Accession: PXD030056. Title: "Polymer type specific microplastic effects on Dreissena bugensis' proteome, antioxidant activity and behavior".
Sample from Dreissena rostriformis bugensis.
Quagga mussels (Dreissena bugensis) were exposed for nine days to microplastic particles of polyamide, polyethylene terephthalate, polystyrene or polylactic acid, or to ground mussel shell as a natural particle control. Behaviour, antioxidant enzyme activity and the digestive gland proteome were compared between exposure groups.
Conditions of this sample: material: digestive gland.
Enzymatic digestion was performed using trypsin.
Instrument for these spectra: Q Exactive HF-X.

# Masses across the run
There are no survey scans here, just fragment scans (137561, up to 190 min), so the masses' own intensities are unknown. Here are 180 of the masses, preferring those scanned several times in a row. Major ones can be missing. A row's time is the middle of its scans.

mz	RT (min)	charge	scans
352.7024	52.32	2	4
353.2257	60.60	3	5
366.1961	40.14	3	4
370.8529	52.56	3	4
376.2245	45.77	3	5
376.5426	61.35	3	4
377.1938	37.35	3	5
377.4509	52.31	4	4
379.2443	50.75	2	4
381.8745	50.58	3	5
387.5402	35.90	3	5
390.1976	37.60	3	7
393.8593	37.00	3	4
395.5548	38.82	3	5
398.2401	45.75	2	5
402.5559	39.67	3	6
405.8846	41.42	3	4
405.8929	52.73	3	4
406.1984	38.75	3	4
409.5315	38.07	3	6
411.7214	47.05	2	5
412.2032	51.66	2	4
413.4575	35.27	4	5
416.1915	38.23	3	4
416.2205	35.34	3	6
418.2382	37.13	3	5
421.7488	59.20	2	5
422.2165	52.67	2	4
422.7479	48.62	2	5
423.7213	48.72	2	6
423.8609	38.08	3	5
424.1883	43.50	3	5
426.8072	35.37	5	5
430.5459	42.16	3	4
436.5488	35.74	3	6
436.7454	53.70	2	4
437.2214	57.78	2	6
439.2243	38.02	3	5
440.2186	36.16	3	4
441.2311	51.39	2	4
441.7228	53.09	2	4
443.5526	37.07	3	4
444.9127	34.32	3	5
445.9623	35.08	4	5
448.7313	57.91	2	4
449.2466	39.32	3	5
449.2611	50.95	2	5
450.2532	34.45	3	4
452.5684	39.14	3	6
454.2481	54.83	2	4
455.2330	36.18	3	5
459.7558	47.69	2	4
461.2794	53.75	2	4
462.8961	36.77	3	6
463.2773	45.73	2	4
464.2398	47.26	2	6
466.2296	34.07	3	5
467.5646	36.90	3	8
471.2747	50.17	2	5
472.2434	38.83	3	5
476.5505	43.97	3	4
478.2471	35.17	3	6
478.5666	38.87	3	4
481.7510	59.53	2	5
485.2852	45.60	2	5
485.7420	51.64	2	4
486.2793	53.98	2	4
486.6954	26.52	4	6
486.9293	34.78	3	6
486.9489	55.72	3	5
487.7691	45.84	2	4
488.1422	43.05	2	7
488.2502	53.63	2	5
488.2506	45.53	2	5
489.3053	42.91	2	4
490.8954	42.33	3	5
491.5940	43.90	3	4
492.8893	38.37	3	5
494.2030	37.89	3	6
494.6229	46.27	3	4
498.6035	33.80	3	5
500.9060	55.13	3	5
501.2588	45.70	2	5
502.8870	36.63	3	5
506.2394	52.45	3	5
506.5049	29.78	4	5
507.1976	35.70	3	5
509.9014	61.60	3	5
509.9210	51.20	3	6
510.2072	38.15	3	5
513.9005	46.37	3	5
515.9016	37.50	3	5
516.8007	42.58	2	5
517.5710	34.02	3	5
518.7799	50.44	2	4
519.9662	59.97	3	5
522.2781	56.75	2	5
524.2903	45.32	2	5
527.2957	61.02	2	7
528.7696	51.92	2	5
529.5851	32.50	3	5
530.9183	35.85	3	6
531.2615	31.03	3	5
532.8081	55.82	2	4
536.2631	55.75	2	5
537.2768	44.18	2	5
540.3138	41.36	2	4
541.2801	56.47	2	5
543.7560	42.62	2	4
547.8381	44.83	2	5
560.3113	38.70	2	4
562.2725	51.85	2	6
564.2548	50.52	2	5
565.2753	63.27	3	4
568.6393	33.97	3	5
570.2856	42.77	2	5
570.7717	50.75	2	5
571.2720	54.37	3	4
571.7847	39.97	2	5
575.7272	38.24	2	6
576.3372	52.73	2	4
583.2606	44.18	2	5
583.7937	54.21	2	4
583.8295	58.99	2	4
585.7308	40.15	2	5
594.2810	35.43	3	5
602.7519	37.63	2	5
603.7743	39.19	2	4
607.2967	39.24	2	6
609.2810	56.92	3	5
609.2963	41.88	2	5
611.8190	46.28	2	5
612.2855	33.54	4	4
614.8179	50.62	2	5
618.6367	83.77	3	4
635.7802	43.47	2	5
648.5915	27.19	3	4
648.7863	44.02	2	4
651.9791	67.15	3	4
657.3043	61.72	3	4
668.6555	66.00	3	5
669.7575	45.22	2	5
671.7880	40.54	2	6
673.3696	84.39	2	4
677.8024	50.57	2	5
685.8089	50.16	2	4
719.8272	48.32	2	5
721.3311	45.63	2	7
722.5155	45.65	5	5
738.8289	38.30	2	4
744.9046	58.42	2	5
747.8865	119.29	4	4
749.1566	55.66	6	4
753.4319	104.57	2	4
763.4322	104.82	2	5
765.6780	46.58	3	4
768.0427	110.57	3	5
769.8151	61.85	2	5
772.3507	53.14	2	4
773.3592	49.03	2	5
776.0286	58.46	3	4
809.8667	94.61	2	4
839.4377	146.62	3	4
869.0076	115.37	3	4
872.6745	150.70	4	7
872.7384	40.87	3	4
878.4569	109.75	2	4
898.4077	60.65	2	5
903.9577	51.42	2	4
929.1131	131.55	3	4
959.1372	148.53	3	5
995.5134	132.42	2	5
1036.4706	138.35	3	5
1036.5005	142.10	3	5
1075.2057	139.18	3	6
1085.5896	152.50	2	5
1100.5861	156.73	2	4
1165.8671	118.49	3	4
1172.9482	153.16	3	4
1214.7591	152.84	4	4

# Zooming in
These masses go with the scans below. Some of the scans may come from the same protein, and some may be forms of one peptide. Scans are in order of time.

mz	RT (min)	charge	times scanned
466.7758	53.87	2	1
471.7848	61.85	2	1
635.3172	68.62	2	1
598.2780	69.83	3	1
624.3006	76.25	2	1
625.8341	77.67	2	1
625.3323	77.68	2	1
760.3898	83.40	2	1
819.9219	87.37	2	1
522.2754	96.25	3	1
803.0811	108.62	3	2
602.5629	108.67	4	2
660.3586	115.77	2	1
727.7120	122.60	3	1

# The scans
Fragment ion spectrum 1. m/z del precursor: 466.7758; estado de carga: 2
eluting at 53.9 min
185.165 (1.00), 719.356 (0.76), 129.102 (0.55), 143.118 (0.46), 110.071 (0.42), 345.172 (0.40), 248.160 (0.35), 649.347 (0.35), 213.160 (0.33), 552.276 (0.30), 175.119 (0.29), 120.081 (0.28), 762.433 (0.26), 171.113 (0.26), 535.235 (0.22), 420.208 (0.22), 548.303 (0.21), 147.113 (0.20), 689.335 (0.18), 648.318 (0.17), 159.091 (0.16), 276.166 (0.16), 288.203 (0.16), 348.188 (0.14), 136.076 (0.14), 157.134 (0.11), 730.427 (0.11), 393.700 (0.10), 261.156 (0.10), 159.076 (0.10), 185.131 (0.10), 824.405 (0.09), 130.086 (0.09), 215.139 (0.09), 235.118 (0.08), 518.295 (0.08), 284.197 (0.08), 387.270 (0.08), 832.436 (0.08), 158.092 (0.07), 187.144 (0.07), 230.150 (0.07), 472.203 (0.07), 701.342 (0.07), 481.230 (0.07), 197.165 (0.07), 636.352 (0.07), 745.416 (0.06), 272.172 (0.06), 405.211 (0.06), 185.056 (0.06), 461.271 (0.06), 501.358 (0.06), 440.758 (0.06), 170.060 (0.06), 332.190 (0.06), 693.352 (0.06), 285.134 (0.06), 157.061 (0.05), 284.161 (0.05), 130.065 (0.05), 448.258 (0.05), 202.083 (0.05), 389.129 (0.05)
Match: AVITSLSGGK [99%]
Source protein: Tudor domain-containing protein 1 (DPMN_081102, A0A9D3Y866, Dreissena polymorpha)
Fragment matches: 129.102 y1-H2O, 130.086 y1-NH3, 143.118 a2, 147.113 y1, 171.113 b2, 202.083 internal SGG, 261.156 y3, 284.197 b3, 348.188 y4, 461.271 y5, 548.303 y6, 649.347 y7, 745.416 y8-NH3, 762.433 y8
Looks chimeric with: VIALDGDTK [z=2] - 213.160 b2, 248.160 y2, 420.208 y4, 535.235 y5, 648.318 y6, 719.356 y7, 832.436 y8

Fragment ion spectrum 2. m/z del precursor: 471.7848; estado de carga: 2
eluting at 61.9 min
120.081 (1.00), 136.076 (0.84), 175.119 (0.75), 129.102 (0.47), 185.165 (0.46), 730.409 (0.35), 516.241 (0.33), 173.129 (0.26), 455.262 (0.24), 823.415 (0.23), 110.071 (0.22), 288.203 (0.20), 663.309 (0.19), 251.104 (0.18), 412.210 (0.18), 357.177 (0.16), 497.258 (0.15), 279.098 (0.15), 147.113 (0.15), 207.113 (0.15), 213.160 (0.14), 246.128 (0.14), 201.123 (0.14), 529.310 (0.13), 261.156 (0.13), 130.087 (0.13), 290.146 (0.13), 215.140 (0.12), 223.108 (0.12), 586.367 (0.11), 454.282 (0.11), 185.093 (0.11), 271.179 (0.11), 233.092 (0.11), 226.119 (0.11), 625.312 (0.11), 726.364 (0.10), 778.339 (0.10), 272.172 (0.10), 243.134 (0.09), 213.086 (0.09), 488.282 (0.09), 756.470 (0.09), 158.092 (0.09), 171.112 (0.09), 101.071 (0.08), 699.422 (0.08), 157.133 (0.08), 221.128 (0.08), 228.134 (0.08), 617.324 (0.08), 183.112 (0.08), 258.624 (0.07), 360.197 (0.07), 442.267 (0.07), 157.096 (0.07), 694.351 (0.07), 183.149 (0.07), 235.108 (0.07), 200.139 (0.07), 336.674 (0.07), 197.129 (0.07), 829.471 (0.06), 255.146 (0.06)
Match: IVLENINK [90%]
Source protein: Tudor domain-containing protein 1 (DPMN_081102, A0A9D3Y866, Dreissena polymorpha)
Fragment matches: 129.102 y1-H2O, 130.087 y1-NH3, 147.113 y1, 185.165 a2, 213.160 b2, 261.156 y2, 488.282 y4, 617.324 y5, 730.409 y6, 829.471 y7

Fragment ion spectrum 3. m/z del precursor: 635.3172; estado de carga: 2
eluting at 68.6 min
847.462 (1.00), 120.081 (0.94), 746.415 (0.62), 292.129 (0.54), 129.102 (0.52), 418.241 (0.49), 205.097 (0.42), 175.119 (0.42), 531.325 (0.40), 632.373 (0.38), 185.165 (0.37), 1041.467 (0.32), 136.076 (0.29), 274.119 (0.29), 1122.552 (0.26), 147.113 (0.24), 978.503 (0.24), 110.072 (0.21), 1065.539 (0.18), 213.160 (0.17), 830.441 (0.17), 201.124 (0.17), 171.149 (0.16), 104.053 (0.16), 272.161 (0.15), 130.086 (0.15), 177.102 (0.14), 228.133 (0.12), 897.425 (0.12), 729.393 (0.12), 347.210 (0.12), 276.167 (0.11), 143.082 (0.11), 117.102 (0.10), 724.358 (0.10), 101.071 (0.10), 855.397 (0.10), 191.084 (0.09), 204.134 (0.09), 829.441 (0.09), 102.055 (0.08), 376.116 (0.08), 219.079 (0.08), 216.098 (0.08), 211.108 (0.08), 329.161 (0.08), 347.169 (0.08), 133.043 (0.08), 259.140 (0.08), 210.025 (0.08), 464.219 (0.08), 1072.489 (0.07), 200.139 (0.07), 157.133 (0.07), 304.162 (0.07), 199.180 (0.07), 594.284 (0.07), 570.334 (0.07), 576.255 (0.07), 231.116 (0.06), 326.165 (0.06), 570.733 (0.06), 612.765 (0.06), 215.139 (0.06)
Match: FGAM(ox)TNTLAATR [99%]
Source protein: Tudor domain-containing protein 1 (DPMN_081102, A0A9D3Y866, Dreissena polymorpha)
Fragment matches: 104.053 imm. M, 120.081 imm. F, 143.082 internal AA, 175.119 y1, 177.102 a2, 191.084 internal AM(ox)-CO, 205.097 b2, 215.139 internal TL, 216.098 internal TN, 219.079 internal AM(ox), 259.140 y2-NH3, 276.167 y2, 418.241 y4, 531.325 y5, 632.373 y6, 729.393 y7-NH3, 746.415 y7, 830.441 y8-NH3, 847.462 y8, 1065.539 y10, 1122.552 y11

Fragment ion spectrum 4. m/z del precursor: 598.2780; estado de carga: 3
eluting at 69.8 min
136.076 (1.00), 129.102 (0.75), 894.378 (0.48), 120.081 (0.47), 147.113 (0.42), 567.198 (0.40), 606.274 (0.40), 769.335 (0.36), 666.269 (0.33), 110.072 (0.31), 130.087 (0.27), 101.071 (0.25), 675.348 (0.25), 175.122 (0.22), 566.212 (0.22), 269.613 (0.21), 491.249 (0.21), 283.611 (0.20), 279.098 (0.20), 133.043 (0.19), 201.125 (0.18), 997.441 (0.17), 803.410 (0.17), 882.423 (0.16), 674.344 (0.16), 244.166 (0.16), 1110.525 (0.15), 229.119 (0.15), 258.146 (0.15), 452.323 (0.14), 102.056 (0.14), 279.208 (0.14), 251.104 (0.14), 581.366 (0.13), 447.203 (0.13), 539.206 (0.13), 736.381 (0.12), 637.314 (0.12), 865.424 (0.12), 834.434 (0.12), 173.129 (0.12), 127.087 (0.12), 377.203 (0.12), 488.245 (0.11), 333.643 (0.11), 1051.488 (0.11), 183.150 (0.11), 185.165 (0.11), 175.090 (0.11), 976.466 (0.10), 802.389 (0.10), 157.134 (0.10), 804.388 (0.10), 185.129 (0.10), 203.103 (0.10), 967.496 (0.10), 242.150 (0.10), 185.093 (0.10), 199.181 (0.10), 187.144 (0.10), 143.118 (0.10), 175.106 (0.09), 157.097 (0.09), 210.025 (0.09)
Match: QGC(cam)THVLDLYDNSE(me)K [75%] or something unlisted [25%]
Source protein: Tudor domain-containing protein 1 (DPMN_081102, A0A9D3Y866, Dreissena polymorpha), if the peptide is right
Fragment matches: 101.071 a1, 110.072 imm. H, 129.102 y1-H2O, 130.087 y1-NH3, 133.043 imm. C(cam), 136.076 imm. Y, 147.113 y1, 201.125 internal LD-CO, 229.119 internal LD, 251.104 internal YD-CO, 279.098 internal YD, 283.611 b5-H2O 2+, 333.643 b6-NH3 2+, 377.203 y3, 447.203 b8-H2O 2+, 491.249 y4, 566.212 b5-H2O, 567.198 b5-NH3, 606.274 y5, 666.269 b6-NH3, 769.335 y6, 882.423 y7, 894.378 b8-NH3, 997.441 y8, 1110.525 y9

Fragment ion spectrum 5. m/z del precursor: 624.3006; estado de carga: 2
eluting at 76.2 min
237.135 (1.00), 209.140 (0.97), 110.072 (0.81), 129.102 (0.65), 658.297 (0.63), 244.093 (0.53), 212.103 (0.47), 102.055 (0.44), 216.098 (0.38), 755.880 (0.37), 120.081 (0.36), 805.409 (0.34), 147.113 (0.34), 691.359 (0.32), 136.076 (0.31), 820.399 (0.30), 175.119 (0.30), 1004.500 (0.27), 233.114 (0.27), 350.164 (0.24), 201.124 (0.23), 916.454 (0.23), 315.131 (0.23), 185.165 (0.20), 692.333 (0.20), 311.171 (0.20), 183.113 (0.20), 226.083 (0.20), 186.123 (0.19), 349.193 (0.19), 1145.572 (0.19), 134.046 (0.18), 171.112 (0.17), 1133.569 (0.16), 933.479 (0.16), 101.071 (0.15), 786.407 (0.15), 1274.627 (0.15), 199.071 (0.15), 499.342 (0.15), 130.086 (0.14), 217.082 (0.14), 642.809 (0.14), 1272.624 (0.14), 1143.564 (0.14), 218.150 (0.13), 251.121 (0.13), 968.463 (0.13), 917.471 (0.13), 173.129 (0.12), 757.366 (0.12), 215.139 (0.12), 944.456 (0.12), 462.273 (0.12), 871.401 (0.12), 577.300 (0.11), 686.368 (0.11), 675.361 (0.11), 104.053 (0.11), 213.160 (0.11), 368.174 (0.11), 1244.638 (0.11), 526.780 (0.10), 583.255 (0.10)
Match: NEAQLDDIMAK [99%]
Source protein: Tudor domain-containing protein 1 (DPMN_081102, A0A9D3Y866, Dreissena polymorpha)
Fragment matches: 101.071 imm. Q, 102.055 imm. E, 104.053 imm. M, 129.102 y1-H2O, 130.086 y1-NH3, 147.113 y1, 201.124 y2-NH3, 216.098 a2, 218.150 y2, 226.083 b2-H2O, 244.093 b2, 315.131 b3, 349.193 y3, 462.273 y4, 577.300 y5, 692.333 y6, 805.409 y7, 916.454 y8-NH3, 933.479 y8, 1004.500 y9, 1133.569 y10

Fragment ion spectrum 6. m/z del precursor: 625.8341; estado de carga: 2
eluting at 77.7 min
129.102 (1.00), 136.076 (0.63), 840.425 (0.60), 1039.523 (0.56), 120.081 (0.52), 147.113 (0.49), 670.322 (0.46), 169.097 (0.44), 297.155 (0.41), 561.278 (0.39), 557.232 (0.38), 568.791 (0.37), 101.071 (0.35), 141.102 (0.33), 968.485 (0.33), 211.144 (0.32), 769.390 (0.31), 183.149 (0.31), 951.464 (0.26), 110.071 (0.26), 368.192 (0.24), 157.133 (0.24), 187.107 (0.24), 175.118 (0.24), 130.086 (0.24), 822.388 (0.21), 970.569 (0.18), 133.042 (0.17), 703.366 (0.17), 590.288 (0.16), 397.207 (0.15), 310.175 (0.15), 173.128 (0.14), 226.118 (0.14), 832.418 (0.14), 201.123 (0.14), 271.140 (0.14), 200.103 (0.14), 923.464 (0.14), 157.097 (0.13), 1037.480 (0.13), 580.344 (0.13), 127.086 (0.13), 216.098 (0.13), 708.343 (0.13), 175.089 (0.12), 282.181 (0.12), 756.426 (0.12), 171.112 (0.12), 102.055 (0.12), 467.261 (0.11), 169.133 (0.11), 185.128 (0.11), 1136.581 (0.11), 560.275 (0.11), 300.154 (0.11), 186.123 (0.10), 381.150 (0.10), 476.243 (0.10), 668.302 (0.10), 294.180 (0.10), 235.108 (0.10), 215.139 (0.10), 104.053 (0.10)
Match: LPAQAVLC(cam)SYK with an M+1 precursor [99%]
Source protein: Tudor domain-containing protein 1 (DPMN_081102, A0A9D3Y866, Dreissena polymorpha)
Fragment matches: 101.071 imm. Q, 129.102 y1-H2O, 130.086 y1-NH3, 133.042 imm. C(cam), 136.076 imm. Y, 141.102 internal PA-CO, 147.113 y1, 169.097 internal PA, 171.112 internal AV, 183.149 a2, 200.103 internal AQ, 211.144 b2, 271.140 internal AQA, 282.181 b3, 297.155 internal PAQ, 310.175 y2, 368.192 internal PAQA, 397.207 y3, 467.261 internal PAQAV, 560.275 y10-NH3 2+, 568.791 y10 2+, 580.344 b6, 670.322 y5, 769.390 y6, 840.425 y7, 923.464 b9-NH3, 951.464 y8-NH3, 968.485 y8, 1039.523 y9, 1136.581 y10

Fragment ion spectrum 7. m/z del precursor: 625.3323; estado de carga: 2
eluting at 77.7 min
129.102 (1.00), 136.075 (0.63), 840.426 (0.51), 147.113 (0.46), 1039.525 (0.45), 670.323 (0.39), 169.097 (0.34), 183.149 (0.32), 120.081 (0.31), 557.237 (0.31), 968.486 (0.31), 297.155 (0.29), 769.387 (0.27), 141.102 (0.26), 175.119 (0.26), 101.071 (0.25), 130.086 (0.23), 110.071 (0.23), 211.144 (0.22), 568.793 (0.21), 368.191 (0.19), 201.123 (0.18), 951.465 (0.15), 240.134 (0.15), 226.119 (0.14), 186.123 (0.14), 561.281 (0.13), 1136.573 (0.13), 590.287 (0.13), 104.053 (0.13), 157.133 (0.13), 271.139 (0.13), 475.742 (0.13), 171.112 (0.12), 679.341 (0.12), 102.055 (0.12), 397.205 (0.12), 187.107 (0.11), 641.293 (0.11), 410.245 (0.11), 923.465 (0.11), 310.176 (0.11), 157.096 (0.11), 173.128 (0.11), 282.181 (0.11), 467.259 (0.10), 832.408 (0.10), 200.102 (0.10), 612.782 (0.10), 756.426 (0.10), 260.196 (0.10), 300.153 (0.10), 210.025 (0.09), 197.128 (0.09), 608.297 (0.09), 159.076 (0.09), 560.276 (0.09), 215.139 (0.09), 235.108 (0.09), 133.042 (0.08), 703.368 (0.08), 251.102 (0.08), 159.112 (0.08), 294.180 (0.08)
Match: LPAQAVLC(cam)SYK [99%]
Source protein: Tudor domain-containing protein 1 (DPMN_081102, A0A9D3Y866, Dreissena polymorpha)
Fragment matches: 101.071 imm. Q, 129.102 y1-H2O, 130.086 y1-NH3, 133.042 imm. C(cam), 136.075 imm. Y, 141.102 internal PA-CO, 147.113 y1, 169.097 internal PA, 171.112 internal AV, 183.149 a2, 200.102 internal AQ, 211.144 b2, 251.102 internal SY, 271.139 internal AQA, 282.181 b3, 297.155 internal PAQ, 310.176 y2, 368.191 internal PAQA, 397.205 y3, 467.259 internal PAQAV, 475.742 y8-H2O 2+, 557.237 y4, 560.276 y10-NH3 2+, 568.793 y10 2+, 670.323 y5, 769.387 y6, 840.426 y7, 923.465 b9-NH3, 951.465 y8-NH3, 968.486 y8, 1039.525 y9, 1136.573 y10

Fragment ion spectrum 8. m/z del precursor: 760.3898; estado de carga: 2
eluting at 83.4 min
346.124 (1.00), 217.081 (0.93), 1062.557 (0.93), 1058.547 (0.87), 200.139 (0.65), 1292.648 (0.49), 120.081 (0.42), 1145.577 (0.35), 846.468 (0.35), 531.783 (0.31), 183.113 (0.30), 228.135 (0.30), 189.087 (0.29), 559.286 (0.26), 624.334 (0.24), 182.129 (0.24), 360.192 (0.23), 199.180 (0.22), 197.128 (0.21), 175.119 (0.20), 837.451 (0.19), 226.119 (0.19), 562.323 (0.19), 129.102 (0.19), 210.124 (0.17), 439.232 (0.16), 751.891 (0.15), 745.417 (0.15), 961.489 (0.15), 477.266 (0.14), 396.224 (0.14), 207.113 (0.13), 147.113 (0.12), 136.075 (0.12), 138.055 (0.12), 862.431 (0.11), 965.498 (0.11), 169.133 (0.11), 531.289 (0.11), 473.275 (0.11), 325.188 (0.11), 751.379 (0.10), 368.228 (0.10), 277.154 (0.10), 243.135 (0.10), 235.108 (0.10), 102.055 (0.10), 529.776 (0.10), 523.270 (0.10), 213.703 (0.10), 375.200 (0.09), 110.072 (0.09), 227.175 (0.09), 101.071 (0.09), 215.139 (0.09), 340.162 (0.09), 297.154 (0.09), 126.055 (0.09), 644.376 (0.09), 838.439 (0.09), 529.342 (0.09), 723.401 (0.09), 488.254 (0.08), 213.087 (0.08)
Match: no reliable match

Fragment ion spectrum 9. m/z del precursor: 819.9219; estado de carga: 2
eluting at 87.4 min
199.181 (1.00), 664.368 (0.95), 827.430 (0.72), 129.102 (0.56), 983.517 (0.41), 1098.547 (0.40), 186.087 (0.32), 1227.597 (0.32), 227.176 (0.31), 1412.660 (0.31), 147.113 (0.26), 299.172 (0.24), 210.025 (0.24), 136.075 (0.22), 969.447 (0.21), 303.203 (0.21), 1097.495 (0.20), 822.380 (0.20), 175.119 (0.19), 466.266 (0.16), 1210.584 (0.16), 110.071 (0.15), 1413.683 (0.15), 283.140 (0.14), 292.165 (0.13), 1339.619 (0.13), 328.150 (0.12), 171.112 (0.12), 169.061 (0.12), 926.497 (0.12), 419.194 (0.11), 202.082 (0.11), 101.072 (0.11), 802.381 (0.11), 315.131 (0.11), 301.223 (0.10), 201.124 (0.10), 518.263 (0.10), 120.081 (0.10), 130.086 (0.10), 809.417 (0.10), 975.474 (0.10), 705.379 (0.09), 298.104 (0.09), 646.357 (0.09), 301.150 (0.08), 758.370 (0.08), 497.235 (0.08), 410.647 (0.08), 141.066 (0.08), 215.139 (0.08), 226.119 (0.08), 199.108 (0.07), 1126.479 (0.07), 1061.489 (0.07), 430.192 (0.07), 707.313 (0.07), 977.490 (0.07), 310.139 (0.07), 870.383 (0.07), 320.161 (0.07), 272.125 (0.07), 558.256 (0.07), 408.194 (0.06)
Match: LIGQEDGVYPTYGVK [99%]
Source protein: Tudor domain-containing protein 1 (DPMN_081102, A0A9D3Y866, Dreissena polymorpha)
Fragment matches: 101.072 imm. Q, 129.102 y1-H2O, 130.086 y1-NH3, 136.075 imm. Y, 147.113 y1, 171.112 internal IG, 186.087 internal GQ, 199.108 internal PT, 199.181 a2, 227.176 b2, 272.125 internal DGV, 299.172 internal IGQ, 303.203 y3, 315.131 internal GQE, 320.161 internal GVY, 419.194 internal PTYG, 466.266 y4, 518.263 internal PTYGV, 646.357 y6-H2O, 664.368 y6, 809.417 y7-H2O, 827.430 y7, 926.497 y8, 975.474 b9, 983.517 y9, 1098.547 y10, 1227.597 y11, 1412.660 y13

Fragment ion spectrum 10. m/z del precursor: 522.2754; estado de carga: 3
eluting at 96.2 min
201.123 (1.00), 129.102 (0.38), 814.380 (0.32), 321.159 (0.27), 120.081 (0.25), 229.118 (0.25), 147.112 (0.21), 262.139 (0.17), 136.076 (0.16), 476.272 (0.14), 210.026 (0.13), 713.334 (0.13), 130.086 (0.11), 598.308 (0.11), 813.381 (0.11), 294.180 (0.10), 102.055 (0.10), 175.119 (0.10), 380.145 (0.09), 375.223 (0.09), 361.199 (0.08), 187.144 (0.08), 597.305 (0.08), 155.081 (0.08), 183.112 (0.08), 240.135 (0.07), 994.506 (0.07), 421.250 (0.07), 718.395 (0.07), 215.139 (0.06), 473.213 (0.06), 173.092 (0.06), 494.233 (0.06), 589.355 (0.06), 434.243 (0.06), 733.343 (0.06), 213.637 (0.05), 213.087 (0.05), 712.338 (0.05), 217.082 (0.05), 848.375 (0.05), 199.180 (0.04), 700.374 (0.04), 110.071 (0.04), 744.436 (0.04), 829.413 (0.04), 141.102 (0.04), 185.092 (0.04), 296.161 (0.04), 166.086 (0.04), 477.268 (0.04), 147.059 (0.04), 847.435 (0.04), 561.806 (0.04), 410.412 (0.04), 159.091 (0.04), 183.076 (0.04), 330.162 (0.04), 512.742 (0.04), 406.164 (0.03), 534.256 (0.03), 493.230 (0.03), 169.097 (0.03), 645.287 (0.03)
Match: EALEKFEELTLDK [99%]
Source protein: Tudor domain-containing protein 1 (DPMN_081102, A0A9D3Y866, Dreissena polymorpha)
Fragment matches: 102.055 a1, 120.081 imm. F, 129.102 y1-H2O, 130.086 y1-NH3, 147.112 y1, 173.092 a2, 183.076 b2-H2O, 262.139 y2, 296.161 b3-H2O, 330.162 internal TLD, 375.223 y3, 406.164 internal FEE, 476.272 y4, 534.256 internal EKFE, 561.806 y9 2+, 589.355 y5, 700.374 b6-H2O, 718.395 y6, 829.413 b7-H2O, 994.506 y8

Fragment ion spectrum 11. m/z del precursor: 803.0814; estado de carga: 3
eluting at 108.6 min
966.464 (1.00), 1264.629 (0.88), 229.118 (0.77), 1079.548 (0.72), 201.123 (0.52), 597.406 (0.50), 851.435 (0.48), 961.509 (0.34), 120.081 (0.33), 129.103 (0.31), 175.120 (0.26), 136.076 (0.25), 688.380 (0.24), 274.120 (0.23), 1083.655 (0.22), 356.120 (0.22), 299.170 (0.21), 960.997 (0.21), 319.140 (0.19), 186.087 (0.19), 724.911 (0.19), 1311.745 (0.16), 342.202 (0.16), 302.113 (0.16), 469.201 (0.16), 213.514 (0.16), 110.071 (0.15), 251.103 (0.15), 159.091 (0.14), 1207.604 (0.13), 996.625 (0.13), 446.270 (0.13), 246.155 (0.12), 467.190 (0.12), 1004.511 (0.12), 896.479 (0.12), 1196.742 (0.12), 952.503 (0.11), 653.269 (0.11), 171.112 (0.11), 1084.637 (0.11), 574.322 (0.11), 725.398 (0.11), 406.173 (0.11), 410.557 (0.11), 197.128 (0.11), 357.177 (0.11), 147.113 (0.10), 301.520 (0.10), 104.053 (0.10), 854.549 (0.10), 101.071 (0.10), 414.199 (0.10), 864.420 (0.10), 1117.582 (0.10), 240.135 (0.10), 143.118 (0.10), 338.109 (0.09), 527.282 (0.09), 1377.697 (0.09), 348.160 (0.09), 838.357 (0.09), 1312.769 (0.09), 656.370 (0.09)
Match: GGSGNIEDDLHDLSAAEKPLVLR with an M+1 precursor [90%]
Source protein: Tudor domain-containing protein 1 (DPMN_081102, A0A9D3Y866, Dreissena polymorpha)
Fragment matches: 110.071 imm. H, 175.120 y1, 356.120 b5-NH3, 357.177 internal NIE, 414.199 internal GNIE, 469.201 b6-NH3, 597.406 y5, 724.911 y13 2+, 854.549 y7, 896.479 y16 2+, 952.503 y17-NH3 2+, 960.997 y17 2+, 996.625 y9, 1083.655 y10, 1196.742 y11, 1311.745 y12

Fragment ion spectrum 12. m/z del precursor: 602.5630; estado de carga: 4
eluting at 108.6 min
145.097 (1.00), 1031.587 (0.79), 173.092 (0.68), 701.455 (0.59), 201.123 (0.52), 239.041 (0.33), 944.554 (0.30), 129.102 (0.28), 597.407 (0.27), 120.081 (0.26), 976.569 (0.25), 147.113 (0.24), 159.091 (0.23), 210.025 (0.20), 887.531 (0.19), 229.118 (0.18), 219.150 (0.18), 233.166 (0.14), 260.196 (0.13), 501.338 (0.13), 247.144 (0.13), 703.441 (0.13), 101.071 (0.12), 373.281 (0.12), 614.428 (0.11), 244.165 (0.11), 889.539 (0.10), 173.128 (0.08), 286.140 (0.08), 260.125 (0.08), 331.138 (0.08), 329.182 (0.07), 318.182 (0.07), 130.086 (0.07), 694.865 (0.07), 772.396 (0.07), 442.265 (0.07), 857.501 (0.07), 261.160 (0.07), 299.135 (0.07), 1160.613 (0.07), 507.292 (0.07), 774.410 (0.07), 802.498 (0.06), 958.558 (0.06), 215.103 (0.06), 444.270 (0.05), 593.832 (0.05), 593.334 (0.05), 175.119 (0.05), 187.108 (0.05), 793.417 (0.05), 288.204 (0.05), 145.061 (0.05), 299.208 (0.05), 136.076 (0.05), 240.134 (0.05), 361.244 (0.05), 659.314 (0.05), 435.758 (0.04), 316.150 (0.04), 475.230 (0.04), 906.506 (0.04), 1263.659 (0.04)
Match: GGSGNIEDDLHDLSAAEKPLVLR with an M+1 precursor [50%] or something unlisted [50%]
Source protein: Tudor domain-containing protein 1 (DPMN_081102, A0A9D3Y866, Dreissena polymorpha), if the peptide is right
Fragment matches: 175.119 y1, 288.204 y2, 299.208 y5 2+, 597.407 y5

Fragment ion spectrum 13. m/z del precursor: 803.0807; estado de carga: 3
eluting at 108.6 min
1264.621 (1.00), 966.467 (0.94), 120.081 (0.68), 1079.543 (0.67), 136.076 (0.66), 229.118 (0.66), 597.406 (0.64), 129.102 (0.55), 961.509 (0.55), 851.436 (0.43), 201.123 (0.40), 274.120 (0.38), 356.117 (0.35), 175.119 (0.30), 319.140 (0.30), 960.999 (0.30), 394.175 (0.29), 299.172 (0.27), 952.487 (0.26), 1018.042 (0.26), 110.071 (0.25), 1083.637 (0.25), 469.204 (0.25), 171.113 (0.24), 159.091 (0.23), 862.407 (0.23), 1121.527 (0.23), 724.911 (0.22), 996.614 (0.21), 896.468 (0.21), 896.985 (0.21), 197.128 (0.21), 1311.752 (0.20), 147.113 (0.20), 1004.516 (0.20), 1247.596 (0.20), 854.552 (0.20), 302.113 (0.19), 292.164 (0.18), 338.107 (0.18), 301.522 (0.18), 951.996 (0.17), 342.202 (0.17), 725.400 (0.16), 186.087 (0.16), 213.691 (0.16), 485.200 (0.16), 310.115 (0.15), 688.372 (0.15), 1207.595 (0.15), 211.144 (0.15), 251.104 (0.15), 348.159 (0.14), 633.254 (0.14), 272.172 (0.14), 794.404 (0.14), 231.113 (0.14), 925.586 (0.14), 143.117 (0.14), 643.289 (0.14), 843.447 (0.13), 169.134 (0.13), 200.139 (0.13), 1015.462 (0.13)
Match: GGSGNIEDDLHDLSAAEKPLVLR with an M+1 precursor [90%]
Source protein: Tudor domain-containing protein 1 (DPMN_081102, A0A9D3Y866, Dreissena polymorpha)
Fragment matches: 110.071 imm. H, 175.119 y1, 356.117 b5-NH3, 469.204 b6-NH3, 597.406 y5, 724.911 y13 2+, 854.552 y7, 896.468 y16 2+, 925.586 y8, 951.996 y17-H2O 2+, 952.487 y17-NH3 2+, 960.999 y17 2+, 961.509 y17 2+ 13C, 996.614 y9, 1083.637 y10, 1311.752 y12

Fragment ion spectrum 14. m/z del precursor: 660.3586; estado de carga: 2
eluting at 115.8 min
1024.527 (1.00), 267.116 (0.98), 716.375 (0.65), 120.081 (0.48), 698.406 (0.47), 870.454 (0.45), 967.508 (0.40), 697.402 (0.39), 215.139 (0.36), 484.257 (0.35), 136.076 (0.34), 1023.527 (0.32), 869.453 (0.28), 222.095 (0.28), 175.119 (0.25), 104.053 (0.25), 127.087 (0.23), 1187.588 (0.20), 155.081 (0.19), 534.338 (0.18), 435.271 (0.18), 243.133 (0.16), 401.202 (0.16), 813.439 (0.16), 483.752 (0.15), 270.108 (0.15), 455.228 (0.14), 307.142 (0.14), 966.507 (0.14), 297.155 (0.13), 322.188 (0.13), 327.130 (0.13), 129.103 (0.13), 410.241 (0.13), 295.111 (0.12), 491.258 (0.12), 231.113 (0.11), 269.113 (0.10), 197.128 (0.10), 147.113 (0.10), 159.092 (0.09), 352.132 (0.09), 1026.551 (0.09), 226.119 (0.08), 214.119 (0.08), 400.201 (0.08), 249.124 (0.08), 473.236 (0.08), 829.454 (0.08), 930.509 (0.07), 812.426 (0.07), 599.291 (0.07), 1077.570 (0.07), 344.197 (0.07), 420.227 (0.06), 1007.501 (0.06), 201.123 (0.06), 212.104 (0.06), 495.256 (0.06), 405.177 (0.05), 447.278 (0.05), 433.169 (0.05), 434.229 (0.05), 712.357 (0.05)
Match: ELFTLPQALC(cam)K [90%]
Source protein: Tudor domain-containing protein 1 (DPMN_081102, A0A9D3Y866, Dreissena polymorpha)
Fragment matches: 120.081 imm. F, 129.103 y1-H2O, 147.113 y1, 215.139 a2, 243.133 b2, 307.142 y2, 420.227 y3, 473.236 b4-H2O, 716.375 y6, 930.509 y8, 1077.570 y9
Looks chimeric with: MYGPGDYVLFR [z=2] - 175.119 y1, 295.111 b2, 322.188 y2, 352.132 b3, 435.271 y3, 534.338 y4, 697.402 y5, 812.426 y6, 869.453 y7, 966.507 y8, 1023.527 y9

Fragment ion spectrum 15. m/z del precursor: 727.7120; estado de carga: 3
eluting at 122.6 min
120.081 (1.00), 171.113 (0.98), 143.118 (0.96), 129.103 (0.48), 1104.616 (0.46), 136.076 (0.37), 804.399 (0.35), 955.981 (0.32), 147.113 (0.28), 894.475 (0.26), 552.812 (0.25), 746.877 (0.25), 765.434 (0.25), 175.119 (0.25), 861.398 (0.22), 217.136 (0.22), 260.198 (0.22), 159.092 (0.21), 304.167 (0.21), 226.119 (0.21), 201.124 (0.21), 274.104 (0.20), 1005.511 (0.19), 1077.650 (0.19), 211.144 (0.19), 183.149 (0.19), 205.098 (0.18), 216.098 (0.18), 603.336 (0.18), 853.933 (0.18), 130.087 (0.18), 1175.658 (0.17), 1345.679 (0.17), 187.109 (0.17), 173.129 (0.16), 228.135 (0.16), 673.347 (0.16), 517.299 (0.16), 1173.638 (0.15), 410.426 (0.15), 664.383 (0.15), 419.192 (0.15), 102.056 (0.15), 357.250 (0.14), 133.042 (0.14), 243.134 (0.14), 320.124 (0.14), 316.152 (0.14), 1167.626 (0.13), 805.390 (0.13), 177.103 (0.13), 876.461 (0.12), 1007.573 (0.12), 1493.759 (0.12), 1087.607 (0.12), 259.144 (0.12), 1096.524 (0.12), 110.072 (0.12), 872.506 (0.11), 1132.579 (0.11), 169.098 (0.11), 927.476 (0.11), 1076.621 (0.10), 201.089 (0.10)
Match: AVVGFVDFGDSVDKQVQELK with an M+1 precursor [99%]
Source protein: Tudor domain-containing protein 1 (DPMN_081102, A0A9D3Y866, Dreissena polymorpha)
Fragment matches: 102.056 imm. E, 120.081 imm. F, 129.103 y1-H2O, 130.087 y1-NH3, 143.118 a2, 147.113 y1, 169.098 internal SV-H2O, 171.113 b2, 177.103 internal GF-CO, 187.109 internal SV, 205.098 internal GF, 228.135 internal QV, 243.134 internal EL, 260.198 y2, 304.167 internal VGF, 320.124 internal DFG, 419.192 internal GFVD, 517.299 y4, 673.347 y12 2+, 746.877 y13 2+, 804.399 y14 2+, 853.933 y15 2+, 872.506 y7, 927.476 y16 2+, 955.981 y17 2+, 1005.511 y18 2+, 1173.638 y10, 1345.679 y12

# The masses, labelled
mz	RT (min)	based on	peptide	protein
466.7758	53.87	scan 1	AVITSLSGGK	Tudor domain-containing protein 1 (A0A9D3Y866)
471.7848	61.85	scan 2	IVLENINK	Tudor domain-containing protein 1 (A0A9D3Y866)
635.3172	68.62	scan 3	FGAM(ox)TNTLAATR	Tudor domain-containing protein 1 (A0A9D3Y866)
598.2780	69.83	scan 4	QGC(cam)THVLDLYDNSE(me)K (uncertain)	Tudor domain-containing protein 1 (A0A9D3Y866), if the peptide is right
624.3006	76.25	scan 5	NEAQLDDIMAK	Tudor domain-containing protein 1 (A0A9D3Y866)
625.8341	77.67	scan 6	LPAQAVLC(cam)SYK with an M+1 precursor	Tudor domain-containing protein 1 (A0A9D3Y866)
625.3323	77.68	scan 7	LPAQAVLC(cam)SYK	Tudor domain-containing protein 1 (A0A9D3Y866)
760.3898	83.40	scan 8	unknown	-
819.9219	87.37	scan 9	LIGQEDGVYPTYGVK	Tudor domain-containing protein 1 (A0A9D3Y866)
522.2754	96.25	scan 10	EALEKFEELTLDK	Tudor domain-containing protein 1 (A0A9D3Y866)
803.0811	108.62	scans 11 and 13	GGSGNIEDDLHDLSAAEKPLVLR with an M+1 precursor	Tudor domain-containing protein 1 (A0A9D3Y866)
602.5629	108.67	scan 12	GGSGNIEDDLHDLSAAEKPLVLR with an M+1 precursor (only a guess)	Tudor domain-containing protein 1 (A0A9D3Y866), if the peptide is right
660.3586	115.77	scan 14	ELFTLPQALC(cam)K	Tudor domain-containing protein 1 (A0A9D3Y866)
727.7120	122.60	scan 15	AVVGFVDFGDSVDKQVQELK with an M+1 precursor	Tudor domain-containing protein 1 (A0A9D3Y866)

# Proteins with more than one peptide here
- Scans 1, 2, 3, 5, 6, 7, 9, 10, 11, 13, 14 and 15: 10 peptides of Tudor domain-containing protein 1 (DPMN_081102, A0A9D3Y866, Dreissena polymorpha). These scans cover residues 67-111, 454-483, 526-540, 762-773, 1740-1750, 2044-2056 and 2703-2710 of its 4214 residues. Scans 4 and 12 may belong here too.